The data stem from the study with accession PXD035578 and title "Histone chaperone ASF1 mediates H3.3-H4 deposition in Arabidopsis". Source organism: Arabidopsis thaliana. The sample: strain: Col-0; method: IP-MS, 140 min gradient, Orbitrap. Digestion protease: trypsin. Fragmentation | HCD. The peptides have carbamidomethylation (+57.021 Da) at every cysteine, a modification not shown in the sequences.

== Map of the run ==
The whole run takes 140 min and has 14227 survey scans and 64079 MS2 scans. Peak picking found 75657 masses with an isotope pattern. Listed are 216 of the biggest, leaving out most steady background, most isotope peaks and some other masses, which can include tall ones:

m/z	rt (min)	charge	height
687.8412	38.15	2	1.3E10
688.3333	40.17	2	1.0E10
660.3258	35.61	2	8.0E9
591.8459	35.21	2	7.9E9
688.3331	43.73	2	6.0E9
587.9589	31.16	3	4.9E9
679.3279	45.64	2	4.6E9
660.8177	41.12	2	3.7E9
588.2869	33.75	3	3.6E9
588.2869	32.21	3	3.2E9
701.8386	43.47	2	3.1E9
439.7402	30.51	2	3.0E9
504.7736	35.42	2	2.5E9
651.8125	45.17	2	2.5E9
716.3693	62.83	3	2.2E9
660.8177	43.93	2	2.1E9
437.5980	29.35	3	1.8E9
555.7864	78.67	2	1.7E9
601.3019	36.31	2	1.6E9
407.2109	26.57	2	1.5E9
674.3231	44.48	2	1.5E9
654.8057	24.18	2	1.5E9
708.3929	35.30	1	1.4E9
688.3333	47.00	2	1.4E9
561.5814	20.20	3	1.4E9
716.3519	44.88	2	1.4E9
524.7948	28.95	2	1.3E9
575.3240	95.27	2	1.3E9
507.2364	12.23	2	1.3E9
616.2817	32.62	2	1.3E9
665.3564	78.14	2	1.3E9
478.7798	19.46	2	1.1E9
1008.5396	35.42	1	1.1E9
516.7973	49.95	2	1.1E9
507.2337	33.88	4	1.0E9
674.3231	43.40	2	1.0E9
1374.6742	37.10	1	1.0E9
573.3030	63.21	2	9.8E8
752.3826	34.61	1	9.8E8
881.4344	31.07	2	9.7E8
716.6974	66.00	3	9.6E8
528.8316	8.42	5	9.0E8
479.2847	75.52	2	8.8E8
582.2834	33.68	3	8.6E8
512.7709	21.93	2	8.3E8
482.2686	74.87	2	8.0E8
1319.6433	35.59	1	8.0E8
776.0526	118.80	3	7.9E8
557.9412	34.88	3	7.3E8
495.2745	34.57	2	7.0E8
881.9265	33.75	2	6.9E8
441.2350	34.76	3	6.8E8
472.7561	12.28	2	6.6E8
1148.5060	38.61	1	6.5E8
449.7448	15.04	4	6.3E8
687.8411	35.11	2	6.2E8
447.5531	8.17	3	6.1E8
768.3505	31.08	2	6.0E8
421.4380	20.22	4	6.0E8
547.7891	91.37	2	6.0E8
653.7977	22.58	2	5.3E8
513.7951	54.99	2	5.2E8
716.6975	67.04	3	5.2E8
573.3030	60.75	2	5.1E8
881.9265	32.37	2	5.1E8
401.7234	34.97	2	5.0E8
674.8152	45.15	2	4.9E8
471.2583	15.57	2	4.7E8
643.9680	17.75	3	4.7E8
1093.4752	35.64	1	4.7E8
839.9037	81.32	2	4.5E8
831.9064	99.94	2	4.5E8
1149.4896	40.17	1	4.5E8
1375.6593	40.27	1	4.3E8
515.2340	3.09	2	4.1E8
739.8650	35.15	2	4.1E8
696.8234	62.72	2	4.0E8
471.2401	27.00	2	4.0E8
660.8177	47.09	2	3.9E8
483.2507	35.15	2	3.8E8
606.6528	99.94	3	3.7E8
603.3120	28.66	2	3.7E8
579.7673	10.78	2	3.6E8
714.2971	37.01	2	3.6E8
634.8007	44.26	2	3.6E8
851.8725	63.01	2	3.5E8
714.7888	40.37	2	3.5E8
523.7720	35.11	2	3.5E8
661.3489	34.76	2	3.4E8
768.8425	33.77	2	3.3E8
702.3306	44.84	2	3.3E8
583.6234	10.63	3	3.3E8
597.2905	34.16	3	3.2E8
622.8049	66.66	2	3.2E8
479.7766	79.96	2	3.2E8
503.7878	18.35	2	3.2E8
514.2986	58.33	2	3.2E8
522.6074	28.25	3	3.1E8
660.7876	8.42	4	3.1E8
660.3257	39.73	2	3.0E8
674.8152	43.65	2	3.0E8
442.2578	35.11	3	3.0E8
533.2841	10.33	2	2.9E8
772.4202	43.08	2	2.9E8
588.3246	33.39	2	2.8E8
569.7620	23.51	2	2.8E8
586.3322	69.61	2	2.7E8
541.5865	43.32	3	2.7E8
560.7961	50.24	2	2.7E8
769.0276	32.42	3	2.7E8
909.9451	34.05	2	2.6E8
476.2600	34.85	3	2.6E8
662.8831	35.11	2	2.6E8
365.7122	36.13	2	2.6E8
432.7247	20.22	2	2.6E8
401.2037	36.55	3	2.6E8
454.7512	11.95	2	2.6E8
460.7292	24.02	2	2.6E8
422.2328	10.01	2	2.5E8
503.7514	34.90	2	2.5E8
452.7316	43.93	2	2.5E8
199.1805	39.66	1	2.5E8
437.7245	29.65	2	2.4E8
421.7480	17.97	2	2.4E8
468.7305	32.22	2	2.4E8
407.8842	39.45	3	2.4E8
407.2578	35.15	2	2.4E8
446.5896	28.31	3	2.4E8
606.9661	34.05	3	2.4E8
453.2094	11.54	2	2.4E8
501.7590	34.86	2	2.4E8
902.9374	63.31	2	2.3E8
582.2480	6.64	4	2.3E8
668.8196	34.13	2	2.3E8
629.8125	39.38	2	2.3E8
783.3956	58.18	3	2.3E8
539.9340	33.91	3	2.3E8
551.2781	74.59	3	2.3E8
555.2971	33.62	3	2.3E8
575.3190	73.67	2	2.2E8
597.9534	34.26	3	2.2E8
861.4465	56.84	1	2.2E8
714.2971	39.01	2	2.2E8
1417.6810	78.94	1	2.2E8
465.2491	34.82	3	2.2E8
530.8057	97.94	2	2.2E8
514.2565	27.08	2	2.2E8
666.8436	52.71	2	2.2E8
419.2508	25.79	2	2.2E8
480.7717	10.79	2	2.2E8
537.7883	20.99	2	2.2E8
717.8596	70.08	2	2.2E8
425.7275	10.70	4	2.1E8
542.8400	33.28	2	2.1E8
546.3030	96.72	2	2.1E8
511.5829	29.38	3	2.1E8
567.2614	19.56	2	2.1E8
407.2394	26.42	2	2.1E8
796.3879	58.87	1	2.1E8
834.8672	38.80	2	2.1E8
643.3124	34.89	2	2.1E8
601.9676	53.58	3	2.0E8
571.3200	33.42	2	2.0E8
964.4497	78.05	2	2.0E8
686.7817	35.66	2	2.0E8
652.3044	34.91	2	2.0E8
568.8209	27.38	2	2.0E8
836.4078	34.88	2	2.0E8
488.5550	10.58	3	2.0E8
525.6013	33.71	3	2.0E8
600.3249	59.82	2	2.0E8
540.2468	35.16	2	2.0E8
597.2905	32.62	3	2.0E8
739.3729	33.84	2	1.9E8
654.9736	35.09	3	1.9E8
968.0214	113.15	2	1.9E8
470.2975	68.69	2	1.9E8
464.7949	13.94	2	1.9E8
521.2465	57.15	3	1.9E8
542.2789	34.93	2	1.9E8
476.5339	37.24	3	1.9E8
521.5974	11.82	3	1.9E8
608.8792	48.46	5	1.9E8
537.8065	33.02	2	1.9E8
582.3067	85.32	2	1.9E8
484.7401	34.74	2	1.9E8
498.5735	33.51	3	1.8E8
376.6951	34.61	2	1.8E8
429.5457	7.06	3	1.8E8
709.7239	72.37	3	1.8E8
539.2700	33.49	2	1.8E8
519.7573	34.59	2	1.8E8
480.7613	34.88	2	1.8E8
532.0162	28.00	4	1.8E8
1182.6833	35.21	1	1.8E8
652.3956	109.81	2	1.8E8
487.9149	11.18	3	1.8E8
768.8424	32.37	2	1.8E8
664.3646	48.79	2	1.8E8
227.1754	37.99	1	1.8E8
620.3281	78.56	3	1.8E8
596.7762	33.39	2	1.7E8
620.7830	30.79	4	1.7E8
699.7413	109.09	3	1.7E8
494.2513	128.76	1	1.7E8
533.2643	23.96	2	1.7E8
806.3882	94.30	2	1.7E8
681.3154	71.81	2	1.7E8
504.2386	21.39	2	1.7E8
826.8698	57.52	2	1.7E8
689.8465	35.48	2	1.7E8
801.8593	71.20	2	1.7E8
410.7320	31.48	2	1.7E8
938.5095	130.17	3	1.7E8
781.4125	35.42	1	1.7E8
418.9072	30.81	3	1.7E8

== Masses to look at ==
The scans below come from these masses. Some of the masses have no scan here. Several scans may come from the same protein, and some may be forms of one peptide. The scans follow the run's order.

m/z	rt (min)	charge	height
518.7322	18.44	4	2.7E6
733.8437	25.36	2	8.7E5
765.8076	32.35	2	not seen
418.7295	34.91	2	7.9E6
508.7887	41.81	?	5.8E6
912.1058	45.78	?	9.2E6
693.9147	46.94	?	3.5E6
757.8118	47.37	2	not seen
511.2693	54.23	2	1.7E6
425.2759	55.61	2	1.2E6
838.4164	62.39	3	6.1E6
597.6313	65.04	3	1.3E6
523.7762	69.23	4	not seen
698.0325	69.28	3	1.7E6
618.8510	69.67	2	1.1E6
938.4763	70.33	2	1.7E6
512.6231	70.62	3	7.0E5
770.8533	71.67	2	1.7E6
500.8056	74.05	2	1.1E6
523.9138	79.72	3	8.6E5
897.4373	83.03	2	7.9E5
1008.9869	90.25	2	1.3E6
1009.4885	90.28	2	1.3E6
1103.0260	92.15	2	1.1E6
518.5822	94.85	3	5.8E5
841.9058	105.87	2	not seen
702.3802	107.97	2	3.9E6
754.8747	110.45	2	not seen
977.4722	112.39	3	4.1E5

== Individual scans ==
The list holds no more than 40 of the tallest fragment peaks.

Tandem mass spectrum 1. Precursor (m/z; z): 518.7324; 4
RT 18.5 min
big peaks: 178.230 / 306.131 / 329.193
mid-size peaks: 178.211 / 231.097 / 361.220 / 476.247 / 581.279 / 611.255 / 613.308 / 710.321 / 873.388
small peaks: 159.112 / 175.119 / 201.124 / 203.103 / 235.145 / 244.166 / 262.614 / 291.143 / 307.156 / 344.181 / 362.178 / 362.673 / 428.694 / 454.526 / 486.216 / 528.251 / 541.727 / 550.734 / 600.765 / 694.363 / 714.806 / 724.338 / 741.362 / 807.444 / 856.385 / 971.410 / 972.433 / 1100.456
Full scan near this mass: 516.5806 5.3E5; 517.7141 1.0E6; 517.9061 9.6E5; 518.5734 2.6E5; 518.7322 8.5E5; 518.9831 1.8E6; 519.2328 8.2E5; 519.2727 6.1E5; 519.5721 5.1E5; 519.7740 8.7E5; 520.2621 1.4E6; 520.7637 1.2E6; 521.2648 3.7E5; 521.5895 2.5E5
Top candidate: SHRDDVYVEDDQHDSVR [0.99]
Source protein: Protein kinase domain-containing protein (AN1_LOCUS6378, A0A654EQ67)
Fragment assignments:
* 175.119 = y1+
* 306.131 = b5++
* 307.156 = y5++
* 361.220 = y3+
* 362.178 = y6-H2O++
* 362.673 = y6-NH3++
* 428.694 = y7++
* 476.247 = y4+
* 486.216 = y8++
* 541.727 = y9-H2O++
* 550.734 = y9++
* 611.255 = b5+
* 613.308 = y5+
* 710.321 = b6+
* 724.338 = y6-NH3+
* 741.362 = y6+
* 856.385 = y7+
* 873.388 = b7+
* 971.410 = y8+
* 1100.456 = y9+

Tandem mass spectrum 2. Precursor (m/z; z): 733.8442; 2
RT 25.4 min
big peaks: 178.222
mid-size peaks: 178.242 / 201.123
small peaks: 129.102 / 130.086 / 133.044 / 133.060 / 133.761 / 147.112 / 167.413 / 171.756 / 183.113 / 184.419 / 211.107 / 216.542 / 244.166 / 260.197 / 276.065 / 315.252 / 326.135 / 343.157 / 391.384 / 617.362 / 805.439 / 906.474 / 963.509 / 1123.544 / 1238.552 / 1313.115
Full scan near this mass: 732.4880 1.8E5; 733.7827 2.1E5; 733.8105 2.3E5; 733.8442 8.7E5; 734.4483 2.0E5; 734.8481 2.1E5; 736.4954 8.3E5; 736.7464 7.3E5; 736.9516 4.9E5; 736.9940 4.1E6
Top candidate: EVDCGTSTNGSVIK [0.99]
Source protein: Protein kinase domain-containing protein (AN1_LOCUS6378, A0A654EQ67)
Fragment assignments:
* 129.102 = y1-H2O+
* 130.086 = y1-NH3+
* 133.044 = immonium C(cam)
* 147.112 = y1+
* 201.123 = a2+
* 211.107 = b2-H2O+
* 260.197 = y2+
* 326.135 = b3-H2O+
* 617.362 = y6+
* 805.439 = y8+
* 906.474 = y9+
* 963.509 = y10+
* 1123.544 = y11+
* 1238.552 = y12+

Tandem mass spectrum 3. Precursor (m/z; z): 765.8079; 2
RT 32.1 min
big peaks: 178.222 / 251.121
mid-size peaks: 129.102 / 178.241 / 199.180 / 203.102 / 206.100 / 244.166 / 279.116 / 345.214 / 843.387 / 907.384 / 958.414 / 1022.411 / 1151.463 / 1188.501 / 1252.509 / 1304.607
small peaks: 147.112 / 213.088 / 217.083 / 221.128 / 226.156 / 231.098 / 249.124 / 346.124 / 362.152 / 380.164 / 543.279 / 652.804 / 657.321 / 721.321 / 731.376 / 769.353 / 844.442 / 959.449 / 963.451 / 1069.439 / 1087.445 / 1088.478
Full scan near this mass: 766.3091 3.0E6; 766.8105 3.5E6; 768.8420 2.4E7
Top candidate: YDTEDM(ox)PEEVMR [0.45] or YDTEDMPEEVM(ox)R [0.25]
Localization is not certain.
Source protein: Protein TONNEAU 1b (TON1B, Q9FQ24), if the peptide is right
Fragment assignments (best match):
* 907.384 = y7+
* 1022.411 = y8+
* 1151.463 = y9+
* 1252.509 = y10+

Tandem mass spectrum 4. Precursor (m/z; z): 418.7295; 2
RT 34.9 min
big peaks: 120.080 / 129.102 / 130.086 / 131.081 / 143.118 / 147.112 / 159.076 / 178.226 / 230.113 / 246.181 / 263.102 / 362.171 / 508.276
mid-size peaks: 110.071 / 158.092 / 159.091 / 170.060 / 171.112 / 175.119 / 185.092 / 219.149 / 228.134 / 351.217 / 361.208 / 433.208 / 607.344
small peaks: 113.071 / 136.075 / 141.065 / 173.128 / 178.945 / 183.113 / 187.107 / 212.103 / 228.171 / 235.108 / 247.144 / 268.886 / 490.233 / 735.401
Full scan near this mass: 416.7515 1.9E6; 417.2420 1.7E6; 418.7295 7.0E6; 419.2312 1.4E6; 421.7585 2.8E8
Top candidate: TGAVFDVK [0.99]
Source protein: DEAD-box ATP-dependent RNA helicase 7 (RH7, Q39189)
Fragment assignments:
* 120.080 = immonium F
* 129.102 = y1-H2O+
* 130.086 = y1-NH3+
* 131.081 = a2+
* 141.065 = b2-H2O+
* 143.118 = internal-AV-CO
* 147.112 = y1+
* 159.076 = b2+
* 171.112 = internal-AV
* 212.103 = b3-H2O+
* 219.149 = internal-VF-CO
* 228.134 = internal-GAV
* 228.171 = y2-H2O+
* 230.113 = b3+
* 235.108 = internal-FD-CO
* 246.181 = y2+
* 247.144 = internal-VF
* 263.102 = internal-FD
* 361.208 = y3+
* 362.171 = internal-VFD
* 433.208 = internal-AVFD
* 508.276 = y4+
* 607.344 = y5+
* 735.401 = y7+

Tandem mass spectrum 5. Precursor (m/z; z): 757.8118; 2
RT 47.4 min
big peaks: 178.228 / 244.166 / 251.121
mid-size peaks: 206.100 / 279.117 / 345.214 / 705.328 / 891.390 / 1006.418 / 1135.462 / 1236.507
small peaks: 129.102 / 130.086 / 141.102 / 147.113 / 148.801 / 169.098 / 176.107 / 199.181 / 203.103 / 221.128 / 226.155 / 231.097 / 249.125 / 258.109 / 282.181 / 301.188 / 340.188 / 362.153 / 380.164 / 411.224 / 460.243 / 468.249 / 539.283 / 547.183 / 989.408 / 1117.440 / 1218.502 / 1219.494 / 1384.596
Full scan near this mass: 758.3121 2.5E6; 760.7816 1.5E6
Top candidate: YDTEDMPEEVMR [0.65]
Source protein: Protein TONNEAU 1b (TON1B, Q9FQ24), if the peptide is right
Fragment assignments:
* 891.390 = y7+
* 989.408 = y8-NH3+
* 1006.418 = y8+
* 1135.462 = y9+
* 1218.502 = y10-H2O+
* 1219.494 = y10-NH3+
* 1236.507 = y10+

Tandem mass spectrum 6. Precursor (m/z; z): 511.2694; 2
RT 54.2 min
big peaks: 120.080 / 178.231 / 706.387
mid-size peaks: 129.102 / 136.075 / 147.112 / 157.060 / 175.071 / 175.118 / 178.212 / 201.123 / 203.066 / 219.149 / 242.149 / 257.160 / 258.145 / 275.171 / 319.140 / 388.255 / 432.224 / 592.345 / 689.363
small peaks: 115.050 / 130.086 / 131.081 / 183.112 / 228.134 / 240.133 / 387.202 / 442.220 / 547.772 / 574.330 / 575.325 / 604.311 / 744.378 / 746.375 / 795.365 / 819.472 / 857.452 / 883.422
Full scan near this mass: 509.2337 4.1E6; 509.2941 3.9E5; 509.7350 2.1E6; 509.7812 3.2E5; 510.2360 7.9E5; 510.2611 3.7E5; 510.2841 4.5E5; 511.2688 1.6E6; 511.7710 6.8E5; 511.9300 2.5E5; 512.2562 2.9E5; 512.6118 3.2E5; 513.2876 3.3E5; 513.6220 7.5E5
Top candidate: SDINGFLQK [0.99]
Source protein: Protein kinase domain-containing protein (AN1_LOCUS6378, A0A654EQ67)
Fragment assignments:
* 120.080 = immonium F
* 129.102 = y1-H2O+
* 130.086 = y1-NH3+
* 147.112 = y1+
* 175.071 = a2+
* 203.066 = b2+
* 228.134 = internal-IN
* 242.149 = internal-LQ
* 257.160 = y2-H2O+
* 258.145 = y2-NH3+
* 275.171 = y2+
* 319.140 = internal-NGF
* 388.255 = y3+
* 432.224 = internal-INGF
* 592.345 = y5+
* 689.363 = y6-NH3+
* 706.387 = y6+
* 819.472 = y7+

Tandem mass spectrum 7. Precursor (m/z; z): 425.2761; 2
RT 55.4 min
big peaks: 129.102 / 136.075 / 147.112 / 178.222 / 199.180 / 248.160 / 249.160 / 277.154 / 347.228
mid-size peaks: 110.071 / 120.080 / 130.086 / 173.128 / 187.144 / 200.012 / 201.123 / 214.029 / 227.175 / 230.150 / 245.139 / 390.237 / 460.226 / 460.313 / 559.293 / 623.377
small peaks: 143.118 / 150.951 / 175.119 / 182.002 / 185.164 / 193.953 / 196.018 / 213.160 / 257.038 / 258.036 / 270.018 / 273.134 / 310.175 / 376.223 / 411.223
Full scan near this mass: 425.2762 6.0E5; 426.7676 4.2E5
Top candidate: LIYIVTK [0.85]
Source protein: Putative ATP-dependent RNA helicase (At2g28600, Q8RWX0)
Fragment assignments:
* 129.102 = y1-H2O+
* 130.086 = y1-NH3+
* 136.075 = immonium Y
* 147.112 = y1+
* 199.180 = a2+
* 227.175 = b2+
* 230.150 = y2-H2O+
* 248.160 = y2+
* 347.228 = y3+
* 376.223 = internal-YIV
* 390.237 = b3+
* 460.313 = y4+
* 623.377 = y5+

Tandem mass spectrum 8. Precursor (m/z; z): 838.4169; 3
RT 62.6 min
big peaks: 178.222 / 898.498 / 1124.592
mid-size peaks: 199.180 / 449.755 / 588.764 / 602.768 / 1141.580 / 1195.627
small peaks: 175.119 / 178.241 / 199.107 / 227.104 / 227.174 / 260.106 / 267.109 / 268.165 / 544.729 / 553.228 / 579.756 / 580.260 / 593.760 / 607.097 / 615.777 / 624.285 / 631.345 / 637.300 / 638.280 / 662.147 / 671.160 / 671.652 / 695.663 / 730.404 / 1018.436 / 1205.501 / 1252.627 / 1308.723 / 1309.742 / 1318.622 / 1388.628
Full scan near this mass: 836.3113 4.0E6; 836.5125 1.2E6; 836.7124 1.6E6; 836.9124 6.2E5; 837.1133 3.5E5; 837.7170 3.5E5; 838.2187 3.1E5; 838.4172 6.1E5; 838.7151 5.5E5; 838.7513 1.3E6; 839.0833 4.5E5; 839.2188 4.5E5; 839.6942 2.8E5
Top candidate: (carb)-AEEHKHDESVIAPEPAVEVVER [0.25]
Source protein: Reticulon-like protein B1 (RTNLB1, Q9SUR3), if the peptide is right
Fragment assignments:
* 175.119 = y1+
* 268.165 = internal-PAV
* 449.755 = y8++
* 544.729 = b9-H2O++
* 631.345 = y5+
* 638.280 = b5+
* 730.404 = y6+
* 898.498 = y8+
* 1124.592 = y10+
* 1195.627 = y11+
* 1205.501 = b10+
* 1308.723 = y12+
* 1318.622 = b11+

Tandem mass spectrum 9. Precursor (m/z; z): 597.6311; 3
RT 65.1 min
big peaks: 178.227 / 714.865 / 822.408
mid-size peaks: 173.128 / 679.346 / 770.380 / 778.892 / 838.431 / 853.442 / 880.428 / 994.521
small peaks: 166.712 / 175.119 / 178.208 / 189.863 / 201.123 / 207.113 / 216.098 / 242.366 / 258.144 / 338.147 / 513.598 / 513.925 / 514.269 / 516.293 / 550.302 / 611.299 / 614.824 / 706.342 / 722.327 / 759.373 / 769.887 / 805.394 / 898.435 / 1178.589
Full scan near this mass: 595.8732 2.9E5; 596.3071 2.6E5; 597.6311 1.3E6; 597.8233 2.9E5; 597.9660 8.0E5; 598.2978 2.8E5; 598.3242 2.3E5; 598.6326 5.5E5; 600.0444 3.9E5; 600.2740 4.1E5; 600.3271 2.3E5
Top candidate: FSQAEEALRNELNNR [0.99]
Source protein: Protein kinase domain-containing protein (AN1_LOCUS6378, A0A654EQ67)
Fragment assignments:
* 175.119 = y1+
* 207.113 = a2+
* 216.098 = internal-SQ
* 516.293 = y4+
* 550.302 = y9++
* 614.824 = y10++
* 679.346 = y11++
* 714.865 = y12++
* 759.373 = y6+
* 769.887 = y13-H2O++
* 770.380 = y13-NH3++
* 778.892 = y13++
* 822.408 = y14++

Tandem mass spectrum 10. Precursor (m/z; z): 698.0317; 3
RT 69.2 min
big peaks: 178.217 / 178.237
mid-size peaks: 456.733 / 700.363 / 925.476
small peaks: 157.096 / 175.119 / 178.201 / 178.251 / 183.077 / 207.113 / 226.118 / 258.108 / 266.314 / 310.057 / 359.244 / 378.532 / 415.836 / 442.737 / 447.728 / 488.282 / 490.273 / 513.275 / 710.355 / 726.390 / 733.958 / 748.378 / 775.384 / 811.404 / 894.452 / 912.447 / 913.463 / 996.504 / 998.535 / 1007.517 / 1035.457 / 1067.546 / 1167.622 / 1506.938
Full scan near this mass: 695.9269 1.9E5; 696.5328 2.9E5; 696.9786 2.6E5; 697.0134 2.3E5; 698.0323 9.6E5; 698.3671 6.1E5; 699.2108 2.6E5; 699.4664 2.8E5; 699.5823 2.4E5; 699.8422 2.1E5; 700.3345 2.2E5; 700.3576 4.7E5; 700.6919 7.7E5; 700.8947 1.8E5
Top candidate: EAGIKFEHLAAPQPDEIAR [0.99]
Source protein: DEAD-box ATP-dependent RNA helicase 7 (RH7, Q39189)
Fragment assignments:
* 175.119 = y1+
* 183.077 = b2-H2O+
* 258.108 = b3+
* 359.244 = y3+
* 447.728 = b8-H2O++
* 456.733 = b8++
* 488.282 = y4+
* 513.275 = b9++
* 700.363 = y6+
* 811.404 = y7-NH3+
* 894.452 = b8-H2O+
* 912.447 = b8+
* 925.476 = y8+
* 996.504 = y9+
* 1007.517 = b9-H2O+
* 1067.546 = y10+
* 1167.622 = b11+

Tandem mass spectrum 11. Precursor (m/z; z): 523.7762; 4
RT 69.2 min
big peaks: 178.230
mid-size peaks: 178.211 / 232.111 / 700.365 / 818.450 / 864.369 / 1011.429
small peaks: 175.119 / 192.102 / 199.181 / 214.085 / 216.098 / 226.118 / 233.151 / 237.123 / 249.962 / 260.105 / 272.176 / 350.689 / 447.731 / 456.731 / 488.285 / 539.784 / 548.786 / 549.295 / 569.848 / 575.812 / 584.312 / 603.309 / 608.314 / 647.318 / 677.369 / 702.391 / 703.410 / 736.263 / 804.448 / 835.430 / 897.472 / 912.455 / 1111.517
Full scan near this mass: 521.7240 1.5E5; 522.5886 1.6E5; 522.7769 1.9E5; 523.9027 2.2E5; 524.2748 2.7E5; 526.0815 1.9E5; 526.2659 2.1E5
Same neutral mass as scan 10, at another charge and at about the same time. Recurring here: that scan's b8+, b8++, y1+, y4+ and y6+.
Top candidate: EAGIKFEHLAAPQPDEIAR [0.90]
Source protein: DEAD-box ATP-dependent RNA helicase 7 (RH7, Q39189)
Fragment assignments:
* 175.119 = y1+
* 350.689 = y6++
* 447.731 = b8-H2O++
* 456.731 = b8++
* 488.285 = y4+
* 539.784 = b10-H2O++
* 548.786 = b10++
* 584.312 = b11++
* 603.309 = y5+
* 700.365 = y6+
* 912.455 = b8+

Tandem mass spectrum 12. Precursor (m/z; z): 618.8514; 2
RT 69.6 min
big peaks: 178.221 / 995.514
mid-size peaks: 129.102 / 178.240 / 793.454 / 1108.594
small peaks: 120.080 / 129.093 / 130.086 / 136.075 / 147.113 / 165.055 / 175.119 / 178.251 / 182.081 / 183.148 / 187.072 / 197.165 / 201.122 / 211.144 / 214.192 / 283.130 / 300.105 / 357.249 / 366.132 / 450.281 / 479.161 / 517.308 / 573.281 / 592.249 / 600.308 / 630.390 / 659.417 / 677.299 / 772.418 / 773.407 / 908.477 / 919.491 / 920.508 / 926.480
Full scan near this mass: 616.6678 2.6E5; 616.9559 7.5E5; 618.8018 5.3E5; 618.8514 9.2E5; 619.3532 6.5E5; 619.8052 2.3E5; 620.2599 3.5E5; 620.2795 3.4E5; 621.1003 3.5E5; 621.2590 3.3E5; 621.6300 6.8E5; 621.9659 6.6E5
Top candidate: KISDYITQLR [0.99]
Source protein: Ferritin-1, chloroplastic (FER1, Q39101)
Fragment assignments:
* 136.075 = immonium Y
* 175.119 = y1+
* 214.192 = a2+
* 517.308 = y4+
* 630.390 = y5+
* 793.454 = y6+
* 908.477 = y7+
* 995.514 = y8+
* 1108.594 = y9+

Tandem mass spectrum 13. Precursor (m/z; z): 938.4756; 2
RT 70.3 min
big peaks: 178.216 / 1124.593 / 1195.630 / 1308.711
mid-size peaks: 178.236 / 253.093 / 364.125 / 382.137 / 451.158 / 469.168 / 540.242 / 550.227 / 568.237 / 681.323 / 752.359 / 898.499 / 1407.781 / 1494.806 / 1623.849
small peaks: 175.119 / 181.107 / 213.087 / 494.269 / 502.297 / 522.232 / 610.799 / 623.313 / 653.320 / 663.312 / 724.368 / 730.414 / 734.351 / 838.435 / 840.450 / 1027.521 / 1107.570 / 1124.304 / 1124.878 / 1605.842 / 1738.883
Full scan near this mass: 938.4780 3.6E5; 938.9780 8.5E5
Top candidate: HDESVIAPEPAVEVVER [0.99]
Source protein: Reticulon-like protein B1 (RTNLB1, Q9SUR3)
Fragment assignments:
* 175.119 = y1+
* 253.093 = b2+
* 364.125 = b3-H2O+
* 382.137 = b3+
* 451.158 = b4-H2O+
* 469.168 = b4+
* 502.297 = y4+
* 540.242 = a5+
* 550.227 = b5-H2O+
* 568.237 = b5+
* 623.313 = b12++
* 653.320 = a6+
* 663.312 = b6-H2O+
* 681.323 = b6+
* 730.414 = y6+
* 734.351 = b7-H2O+
* 752.359 = b7+
* 898.499 = y8+
* 1107.570 = y10-NH3+
* 1124.593 = y10+
* 1195.630 = y11+
* 1308.711 = y12+
* 1407.781 = y13+
* 1494.806 = y14+
* 1605.842 = y15-H2O+
* 1623.849 = y15+
* 1738.883 = y16+

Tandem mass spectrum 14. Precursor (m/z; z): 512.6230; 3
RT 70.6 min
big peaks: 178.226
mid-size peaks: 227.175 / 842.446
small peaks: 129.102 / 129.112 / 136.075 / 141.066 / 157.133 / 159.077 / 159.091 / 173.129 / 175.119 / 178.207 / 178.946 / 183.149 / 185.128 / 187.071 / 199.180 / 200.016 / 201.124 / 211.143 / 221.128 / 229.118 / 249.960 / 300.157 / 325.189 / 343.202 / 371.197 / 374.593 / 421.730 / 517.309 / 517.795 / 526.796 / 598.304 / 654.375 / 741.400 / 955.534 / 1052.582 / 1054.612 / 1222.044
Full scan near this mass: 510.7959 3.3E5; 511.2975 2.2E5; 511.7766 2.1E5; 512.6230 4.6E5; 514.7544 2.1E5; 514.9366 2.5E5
Top candidate: ADLAIPITSHASLAR [0.99]
Source protein: Ferritin-1, chloroplastic (FER1, Q39101)
Fragment assignments:
* 129.112 = immonium R
* 159.077 = a2+
* 175.119 = y1+
* 187.071 = b2+
* 300.157 = b3+
* 371.197 = b4+
* 421.730 = y8++
* 517.309 = y5+
* 517.795 = y10-H2O++
* 526.796 = y10++
* 654.375 = y6+
* 741.400 = y7+
* 842.446 = y8+
* 955.534 = y9+
* 1052.582 = y10+

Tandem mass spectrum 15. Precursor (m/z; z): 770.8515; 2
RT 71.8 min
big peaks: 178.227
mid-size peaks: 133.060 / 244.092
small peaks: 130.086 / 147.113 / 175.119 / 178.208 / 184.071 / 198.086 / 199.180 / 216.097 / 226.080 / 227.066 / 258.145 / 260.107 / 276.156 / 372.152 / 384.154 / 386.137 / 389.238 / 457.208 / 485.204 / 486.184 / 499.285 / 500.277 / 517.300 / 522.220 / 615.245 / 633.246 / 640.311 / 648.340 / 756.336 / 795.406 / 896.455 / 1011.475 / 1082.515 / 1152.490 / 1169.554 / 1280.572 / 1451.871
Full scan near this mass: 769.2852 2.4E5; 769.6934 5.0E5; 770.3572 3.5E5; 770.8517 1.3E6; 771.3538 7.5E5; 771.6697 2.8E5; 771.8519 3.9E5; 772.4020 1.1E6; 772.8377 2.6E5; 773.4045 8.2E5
Top candidate: DQQSADTFMQLEK [0.99]
Source protein: Protein REBELOTE (RBL, Q0WVH0)
Fragment assignments:
* 130.086 = y1-NH3+
* 147.113 = y1+
* 216.097 = a2+
* 226.080 = b2-H2O+
* 227.066 = b2-NH3+
* 244.092 = b2+
* 258.145 = y2-H2O+
* 276.156 = y2+
* 372.152 = b3+
* 389.238 = y3+
* 499.285 = y4-H2O+
* 500.277 = y4-NH3+
* 517.300 = y4+
* 640.311 = y11-H2O++
* 648.340 = y5+
* 795.406 = y6+
* 896.455 = y7+
* 1011.475 = y8+
* 1082.515 = y9+
* 1169.554 = y10+
* 1280.572 = y11-NH3+

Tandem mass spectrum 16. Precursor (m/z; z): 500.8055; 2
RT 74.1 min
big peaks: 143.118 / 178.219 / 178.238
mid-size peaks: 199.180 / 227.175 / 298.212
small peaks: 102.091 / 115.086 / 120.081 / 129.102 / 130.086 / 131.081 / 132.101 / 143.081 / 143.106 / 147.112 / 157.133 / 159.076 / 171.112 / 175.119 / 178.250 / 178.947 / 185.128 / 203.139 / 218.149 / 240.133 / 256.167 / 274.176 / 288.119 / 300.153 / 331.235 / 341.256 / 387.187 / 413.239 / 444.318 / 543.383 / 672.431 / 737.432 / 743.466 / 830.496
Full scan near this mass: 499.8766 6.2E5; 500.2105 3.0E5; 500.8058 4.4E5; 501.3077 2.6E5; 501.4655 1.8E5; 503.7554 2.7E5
Top candidate: GLSAEVLLAK [0.99]
Source protein: DEAD-box ATP-dependent RNA helicase 7 (RH7, Q39189)
Fragment assignments:
* 129.102 = y1-H2O+
* 130.086 = y1-NH3+
* 143.118 = a2+
* 147.112 = y1+
* 171.112 = b2+
* 218.149 = y2+
* 240.133 = b3-H2O+
* 288.119 = internal-SAE
* 298.212 = internal-LLA
* 300.153 = internal-AEV
* 331.235 = y3+
* 387.187 = internal-SAEV
* 413.239 = internal-AEVL
* 444.318 = y4+
* 543.383 = y5+
* 672.431 = y6+
* 743.466 = y7+
* 830.496 = y8+

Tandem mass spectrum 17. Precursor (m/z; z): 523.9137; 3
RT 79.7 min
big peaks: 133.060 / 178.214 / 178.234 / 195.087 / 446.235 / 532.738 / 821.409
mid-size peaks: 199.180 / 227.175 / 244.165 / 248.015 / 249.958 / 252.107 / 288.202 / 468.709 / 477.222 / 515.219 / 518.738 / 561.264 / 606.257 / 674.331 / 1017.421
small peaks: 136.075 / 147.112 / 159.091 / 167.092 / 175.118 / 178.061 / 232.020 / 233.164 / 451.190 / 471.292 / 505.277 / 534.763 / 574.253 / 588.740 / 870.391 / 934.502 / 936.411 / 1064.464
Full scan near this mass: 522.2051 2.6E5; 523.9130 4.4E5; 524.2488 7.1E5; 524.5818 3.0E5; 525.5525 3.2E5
Top candidate: GHGVWHFDQM(ox)LLN [0.99]
Source protein: Ferritin-1, chloroplastic (FER1, Q39101) (or a close relative)
Fragment assignments:
* 133.060 = y1+
* 159.091 = immonium W
* 167.092 = a2+
* 195.087 = b2+
* 252.107 = b3+
* 468.709 = b8++
* 532.738 = b9++
* 606.257 = b10++
* 936.411 = b8+
* 1064.464 = b9+

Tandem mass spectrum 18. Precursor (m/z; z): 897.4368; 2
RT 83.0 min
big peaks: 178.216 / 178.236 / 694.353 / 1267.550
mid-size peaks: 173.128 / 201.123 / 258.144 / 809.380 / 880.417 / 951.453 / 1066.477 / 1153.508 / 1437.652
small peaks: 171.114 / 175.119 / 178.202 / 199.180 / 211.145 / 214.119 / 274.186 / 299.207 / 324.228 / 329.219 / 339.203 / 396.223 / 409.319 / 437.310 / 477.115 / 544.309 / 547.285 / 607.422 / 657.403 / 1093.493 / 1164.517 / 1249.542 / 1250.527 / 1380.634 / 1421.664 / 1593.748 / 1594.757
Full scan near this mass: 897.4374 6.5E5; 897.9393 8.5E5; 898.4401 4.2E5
Top candidate: SIGVGINSDAADFGSEVR [0.99]
Source protein: Protein kinase domain-containing protein (AN1_LOCUS6378, A0A654EQ67)
Fragment assignments:
* 171.114 = internal-IG
* 173.128 = a2+
* 175.119 = y1+
* 201.123 = b2+
* 214.119 = internal-GVG
* 258.144 = b3+
* 274.186 = y2+
* 339.203 = b4-H2O+
* 396.223 = b5-H2O+
* 547.285 = y5+
* 694.353 = y6+
* 809.380 = y7+
* 880.417 = y8+
* 951.453 = y9+
* 1066.477 = y10+
* 1153.508 = y11+
* 1249.542 = y12-H2O+
* 1250.527 = y12-NH3+
* 1267.550 = y12+
* 1380.634 = y13+
* 1437.652 = y14+
* 1593.748 = y16+
* 1594.757 = y16+ 13C

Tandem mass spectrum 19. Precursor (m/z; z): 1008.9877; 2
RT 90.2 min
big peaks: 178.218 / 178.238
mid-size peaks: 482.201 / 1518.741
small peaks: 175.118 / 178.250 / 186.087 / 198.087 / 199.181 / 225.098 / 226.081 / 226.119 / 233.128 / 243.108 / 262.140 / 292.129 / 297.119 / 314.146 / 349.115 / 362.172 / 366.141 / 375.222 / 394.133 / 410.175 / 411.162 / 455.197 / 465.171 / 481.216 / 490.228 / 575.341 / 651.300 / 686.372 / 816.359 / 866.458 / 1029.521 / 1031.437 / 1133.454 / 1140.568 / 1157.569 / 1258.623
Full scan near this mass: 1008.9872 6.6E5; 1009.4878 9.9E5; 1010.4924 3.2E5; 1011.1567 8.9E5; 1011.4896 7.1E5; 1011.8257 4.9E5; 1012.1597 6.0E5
Top candidate: QNANAPYTQYYQSIIDK [0.99]
Source protein: Protein REBELOTE (RBL, Q0WVH0)
Fragment assignments:
* 225.098 = b2-H2O+
* 226.081 = b2-NH3+
* 243.108 = b2+
* 262.140 = y2+
* 297.119 = b3-NH3+
* 314.146 = b3+
* 362.172 = internal-PYT
* 375.222 = y3+
* 410.175 = b4-H2O+
* 411.162 = b4-NH3+
* 481.216 = b5-H2O+
* 482.201 = b5-NH3+
* 490.228 = internal-PYTQ
* 575.341 = y5+
* 686.372 = y6-NH3+
* 866.458 = y7+
* 1029.521 = y8+
* 1140.568 = y9-NH3+
* 1157.569 = y9+
* 1258.623 = y10+
* 1518.741 = y12+

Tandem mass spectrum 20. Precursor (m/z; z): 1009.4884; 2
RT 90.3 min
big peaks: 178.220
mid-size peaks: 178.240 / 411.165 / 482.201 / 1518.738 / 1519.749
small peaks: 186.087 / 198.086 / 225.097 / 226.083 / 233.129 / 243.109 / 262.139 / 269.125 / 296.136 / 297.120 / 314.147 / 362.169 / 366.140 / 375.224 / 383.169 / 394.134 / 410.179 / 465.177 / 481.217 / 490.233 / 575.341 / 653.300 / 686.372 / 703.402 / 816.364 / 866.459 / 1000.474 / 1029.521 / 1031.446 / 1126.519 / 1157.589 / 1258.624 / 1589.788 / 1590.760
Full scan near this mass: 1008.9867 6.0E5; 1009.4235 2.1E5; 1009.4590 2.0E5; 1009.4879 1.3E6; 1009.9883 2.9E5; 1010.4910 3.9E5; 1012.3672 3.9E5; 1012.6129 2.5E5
Top candidate: QNANAPYTQYYQSIIDK isolated at M+1 [0.99]
Source protein: Protein REBELOTE (RBL, Q0WVH0)
Fragment assignments:
* 186.087 = internal-NA
* 225.097 = b2-H2O+
* 226.083 = b2-NH3+
* 243.109 = b2+
* 262.139 = y2+
* 296.136 = b3-H2O+
* 297.120 = b3-NH3+
* 314.147 = b3+
* 362.169 = internal-PYT
* 375.224 = y3+
* 410.179 = b4-H2O+
* 411.165 = b4-NH3+
* 481.217 = b5-H2O+
* 482.201 = b5-NH3+
* 490.233 = internal-PYTQ
* 575.341 = y5+
* 686.372 = y6-NH3+
* 703.402 = y6+
* 866.459 = y7+
* 1000.474 = p-NH3++
* 1029.521 = y8+
* 1157.589 = y9+
* 1258.624 = y10+
* 1518.738 = y12+
* 1519.749 = y12+ 13C
* 1589.788 = y13+

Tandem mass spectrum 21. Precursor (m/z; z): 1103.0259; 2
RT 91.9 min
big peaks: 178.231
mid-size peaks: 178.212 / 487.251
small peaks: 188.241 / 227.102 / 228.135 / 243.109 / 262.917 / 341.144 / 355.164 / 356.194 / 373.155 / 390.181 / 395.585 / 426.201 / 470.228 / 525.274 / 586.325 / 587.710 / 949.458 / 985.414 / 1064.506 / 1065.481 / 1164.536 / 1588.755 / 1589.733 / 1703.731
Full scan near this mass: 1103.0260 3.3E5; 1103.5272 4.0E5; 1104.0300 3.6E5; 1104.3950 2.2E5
Top candidate: INQFNPEQAVDFDTVPNEK [0.90]
Source protein: 3-oxoacyl-[acyl-carrier-protein] synthase I, chloroplastic (KAS1, P52410)
Fragment assignments:
* 228.135 = b2+
* 355.164 = internal-PEQ
* 356.194 = b3+
* 390.181 = internal-NQF
* 426.201 = internal-PEQA
* 470.228 = y4-NH3+
* 487.251 = y4+
* 586.325 = y5+
* 949.458 = y8+
* 1064.506 = y9+
* 1588.755 = y14+

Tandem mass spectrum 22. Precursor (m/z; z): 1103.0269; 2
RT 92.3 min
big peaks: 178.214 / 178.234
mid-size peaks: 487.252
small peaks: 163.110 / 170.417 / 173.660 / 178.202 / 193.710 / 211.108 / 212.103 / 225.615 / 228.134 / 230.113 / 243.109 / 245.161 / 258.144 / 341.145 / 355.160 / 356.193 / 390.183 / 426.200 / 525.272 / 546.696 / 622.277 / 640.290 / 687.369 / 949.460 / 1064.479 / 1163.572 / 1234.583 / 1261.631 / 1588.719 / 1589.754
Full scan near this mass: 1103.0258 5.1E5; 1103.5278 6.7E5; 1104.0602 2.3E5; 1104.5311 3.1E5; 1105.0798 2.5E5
Same precursor as scan 21 and at about the same time. The peaks in common include that scan's b2+, b3+, y4+ and y8+.
Top candidate: INQFNPEQAVDFDTVPNEK [0.99]
Source protein: 3-oxoacyl-[acyl-carrier-protein] synthase I, chloroplastic (KAS1, P52410)
Fragment assignments:
* 211.108 = b2-NH3+
* 228.134 = b2+
* 258.144 = y2-H2O+
* 341.145 = internal-NPE
* 355.160 = internal-PEQ
* 356.193 = b3+
* 426.200 = internal-PEQA
* 487.252 = y4+
* 640.290 = internal-PEQAVD
* 687.369 = y6+
* 949.460 = y8+
* 1064.479 = y9+
* 1163.572 = y10+
* 1234.583 = y11+
* 1588.719 = y14+

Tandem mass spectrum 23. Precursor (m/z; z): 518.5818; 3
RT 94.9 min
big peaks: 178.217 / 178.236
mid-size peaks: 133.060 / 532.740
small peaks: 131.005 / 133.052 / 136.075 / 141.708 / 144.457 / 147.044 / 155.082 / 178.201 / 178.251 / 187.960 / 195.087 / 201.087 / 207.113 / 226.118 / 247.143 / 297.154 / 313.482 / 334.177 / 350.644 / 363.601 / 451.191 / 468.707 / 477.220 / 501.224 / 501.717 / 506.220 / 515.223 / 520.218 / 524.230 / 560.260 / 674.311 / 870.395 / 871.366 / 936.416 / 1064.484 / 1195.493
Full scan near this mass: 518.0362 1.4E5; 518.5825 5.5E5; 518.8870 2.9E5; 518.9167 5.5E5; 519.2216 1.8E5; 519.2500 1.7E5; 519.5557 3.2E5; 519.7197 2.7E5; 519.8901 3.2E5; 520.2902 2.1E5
Against scan 17, the neutral mass is about 16.00 Da lighter. The peaks in common include scan 17's b2+, b8+, b8++, b9+, b9++ and y1+.
Top candidate: GHGVWHFDQMLLN [0.99]
Source protein: Ferritin-1, chloroplastic (FER1, Q39101) (or a close relative)
Fragment assignments:
* 133.060 = y1+
* 195.087 = b2+
* 468.707 = b8++
* 524.230 = b9-NH3++
* 532.740 = b9++
* 674.311 = b6+
* 936.416 = b8+
* 1064.484 = b9+
* 1195.493 = b10+

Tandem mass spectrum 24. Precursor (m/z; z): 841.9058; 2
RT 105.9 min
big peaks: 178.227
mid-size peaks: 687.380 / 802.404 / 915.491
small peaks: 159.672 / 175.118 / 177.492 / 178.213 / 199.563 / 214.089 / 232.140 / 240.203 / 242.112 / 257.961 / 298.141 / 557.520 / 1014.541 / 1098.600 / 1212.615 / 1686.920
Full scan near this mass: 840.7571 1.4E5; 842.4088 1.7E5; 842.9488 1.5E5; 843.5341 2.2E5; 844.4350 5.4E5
Top candidate: ASTFDM(ox)VLDGADLVGR [0.90]
Source protein: DEAD-box ATP-dependent RNA helicase 7 (RH7, Q39189)
Fragment assignments:
* 175.118 = y1+
* 232.140 = y2+
* 242.112 = b3-H2O+
* 687.380 = y7+
* 802.404 = y8+
* 915.491 = y9+
* 1014.541 = y10+
* 1212.615 = y12-CH4SO+

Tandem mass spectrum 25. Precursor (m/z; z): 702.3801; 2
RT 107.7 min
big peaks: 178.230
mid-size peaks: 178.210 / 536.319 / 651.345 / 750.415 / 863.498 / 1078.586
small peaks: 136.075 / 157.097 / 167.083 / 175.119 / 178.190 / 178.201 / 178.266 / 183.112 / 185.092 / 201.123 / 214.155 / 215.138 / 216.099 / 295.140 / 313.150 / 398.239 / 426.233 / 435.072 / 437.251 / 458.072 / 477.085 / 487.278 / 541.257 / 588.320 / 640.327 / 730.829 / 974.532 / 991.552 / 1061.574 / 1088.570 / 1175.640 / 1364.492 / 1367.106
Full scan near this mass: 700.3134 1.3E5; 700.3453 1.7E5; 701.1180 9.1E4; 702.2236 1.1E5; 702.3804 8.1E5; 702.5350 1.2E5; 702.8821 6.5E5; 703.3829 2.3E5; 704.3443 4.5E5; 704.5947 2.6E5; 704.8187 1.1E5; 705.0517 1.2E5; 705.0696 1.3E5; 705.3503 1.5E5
Top candidate: LDPSQIVDVYVR [0.99]
Source protein: Large ribosomal subunit protein uL11z (RPL12A, P50883) (or a close relative)
Fragment assignments:
* 136.075 = immonium Y
* 157.097 = internal-PS-CO
* 167.083 = internal-PS-H2O
* 175.119 = y1+
* 185.092 = internal-PS
* 201.123 = a2+
* 216.099 = internal-SQ
* 295.140 = internal-PSQ-H2O
* 313.150 = internal-PSQ
* 426.233 = internal-PSQI
* 437.251 = y3+
* 487.278 = y8-H2O++
* 536.319 = y4+
* 541.257 = b5+
* 588.320 = y10++
* 640.327 = internal-PSQIVD
* 651.345 = y5+
* 750.415 = y6+
* 863.498 = y7+
* 974.532 = y8-NH3+
* 991.552 = y8+
* 1061.574 = y9-NH3+
* 1078.586 = y9+
* 1175.640 = y10+

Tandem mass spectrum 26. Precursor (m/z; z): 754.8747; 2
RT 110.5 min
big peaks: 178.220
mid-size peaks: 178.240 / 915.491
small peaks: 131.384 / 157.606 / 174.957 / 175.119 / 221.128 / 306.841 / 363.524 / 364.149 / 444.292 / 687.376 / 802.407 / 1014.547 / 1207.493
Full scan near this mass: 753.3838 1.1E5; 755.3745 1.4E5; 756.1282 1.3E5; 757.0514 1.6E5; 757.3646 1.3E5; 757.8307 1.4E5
Relative to scan 24, the neutral mass is about 174.06 Da lighter. The peaks in common include scan 24's y1+, y7+, y8+, y9+ and y10+.
Top candidate: TFDMVLDGADLVGR [0.99]
Source protein: DEAD-box ATP-dependent RNA helicase 7 (RH7, Q39189)
Fragment assignments:
* 175.119 = y1+
* 221.128 = a2+
* 364.149 = b3+
* 444.292 = y4+
* 687.376 = y7+
* 802.407 = y8+
* 915.491 = y9+
* 1014.547 = y10+

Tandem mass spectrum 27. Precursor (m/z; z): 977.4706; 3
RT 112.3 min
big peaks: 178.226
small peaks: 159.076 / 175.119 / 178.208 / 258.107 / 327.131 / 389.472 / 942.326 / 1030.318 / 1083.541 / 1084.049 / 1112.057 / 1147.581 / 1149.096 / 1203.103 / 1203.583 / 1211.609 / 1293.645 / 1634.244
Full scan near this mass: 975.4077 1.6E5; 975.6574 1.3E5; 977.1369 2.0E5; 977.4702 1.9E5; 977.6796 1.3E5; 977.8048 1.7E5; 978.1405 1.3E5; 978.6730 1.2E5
Top candidate: DAASYQAGPLVNVLENCGQNVPDRWR isolated at M+1 [0.60]
Source protein: Putative ATP-dependent RNA helicase (At2g28600, Q8RWX0), if the peptide is right
Fragment assignments:
* 159.076 = a2+
* 175.119 = y1+
* 258.107 = b3+
* 327.131 = b4-H2O+
* 1083.541 = y18++
* 1084.049 = y18++ 13C
* 1112.057 = y19++
* 1147.581 = y20++
* 1203.103 = y21-NH3++
* 1211.609 = y21++

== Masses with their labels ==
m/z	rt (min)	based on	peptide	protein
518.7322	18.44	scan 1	SHRDDVYVEDDQHDSVR	Protein kinase domain-containing protein (A0A654EQ67)
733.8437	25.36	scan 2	EVDCGTSTNGSVIK	Protein kinase domain-containing protein (A0A654EQ67)
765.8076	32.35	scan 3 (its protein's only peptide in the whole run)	YDTEDM(ox)PEEVMR (only a guess)	TON1B, if the peptide is right (rests on one peptide)
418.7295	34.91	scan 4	TGAVFDVK	RH7
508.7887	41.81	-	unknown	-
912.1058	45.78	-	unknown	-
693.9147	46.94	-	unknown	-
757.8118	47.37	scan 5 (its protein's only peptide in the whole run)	YDTEDMPEEVMR (uncertain)	TON1B, if the peptide is right (rests on one peptide)
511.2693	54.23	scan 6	SDINGFLQK	Protein kinase domain-containing protein (A0A654EQ67)
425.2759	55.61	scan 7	LIYIVTK	Putative ATP-dependent RNA helicase (Q8RWX0)
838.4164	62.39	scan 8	(carb)-AEEHKHDESVIAPEPAVEVVER (only a guess)	RTNLB1, if the peptide is right
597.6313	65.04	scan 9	FSQAEEALRNELNNR	Protein kinase domain-containing protein (A0A654EQ67)
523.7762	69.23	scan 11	EAGIKFEHLAAPQPDEIAR	RH7
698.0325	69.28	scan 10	EAGIKFEHLAAPQPDEIAR	RH7
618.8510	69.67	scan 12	KISDYITQLR	FER1
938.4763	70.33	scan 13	HDESVIAPEPAVEVVER	RTNLB1
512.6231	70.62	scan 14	ADLAIPITSHASLAR	FER1
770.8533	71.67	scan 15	DQQSADTFMQLEK	RBL
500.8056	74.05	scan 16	GLSAEVLLAK	RH7
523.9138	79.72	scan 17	GHGVWHFDQM(ox)LLN	FER1 (or a close relative)
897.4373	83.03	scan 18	SIGVGINSDAADFGSEVR	Protein kinase domain-containing protein (A0A654EQ67)
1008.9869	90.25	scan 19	QNANAPYTQYYQSIIDK	RBL
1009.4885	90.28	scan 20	QNANAPYTQYYQSIIDK isolated at M+1	RBL
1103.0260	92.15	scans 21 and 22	INQFNPEQAVDFDTVPNEK	KAS1
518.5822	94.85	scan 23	GHGVWHFDQMLLN	FER1 (or a close relative)
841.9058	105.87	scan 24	ASTFDM(ox)VLDGADLVGR	RH7
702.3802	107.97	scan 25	LDPSQIVDVYVR	RPL12A (or a close relative)
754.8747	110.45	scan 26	TFDMVLDGADLVGR	RH7
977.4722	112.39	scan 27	DAASYQAGPLVNVLENCGQNVPDRWR isolated at M+1 (uncertain)	Putative ATP-dependent RNA helicase (Q8RWX0), if the peptide is right

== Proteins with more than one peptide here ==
- Scans 1, 2, 6, 9 and 18: 5 peptides of Protein kinase domain-containing protein (AN1_LOCUS6378, A0A654EQ67). These scans cover residues 19-42, 77-90 and 580-614 of its 1169 residues.
- Scans 4, 10, 11, 16, 24 and 26: 5 peptides of DEAD-box ATP-dependent RNA helicase 7 (RH7, Q39189). These scans cover residues 124-139, 463-481, 514-523 and 589-596 of its 671 residues.
- Scans 12, 14, 17 and 23: 3 peptides of Ferritin-1, chloroplastic (FER1, Q39101). These scans cover residues 73-87, 229-238 and 243-255 of its 255 residues. 1 of the peptides could also come from a close relative.
- Scans 15, 19 and 20: 2 peptides of Protein REBELOTE (RBL, Q0WVH0). These scans cover residues 555-584 of its 594 residues.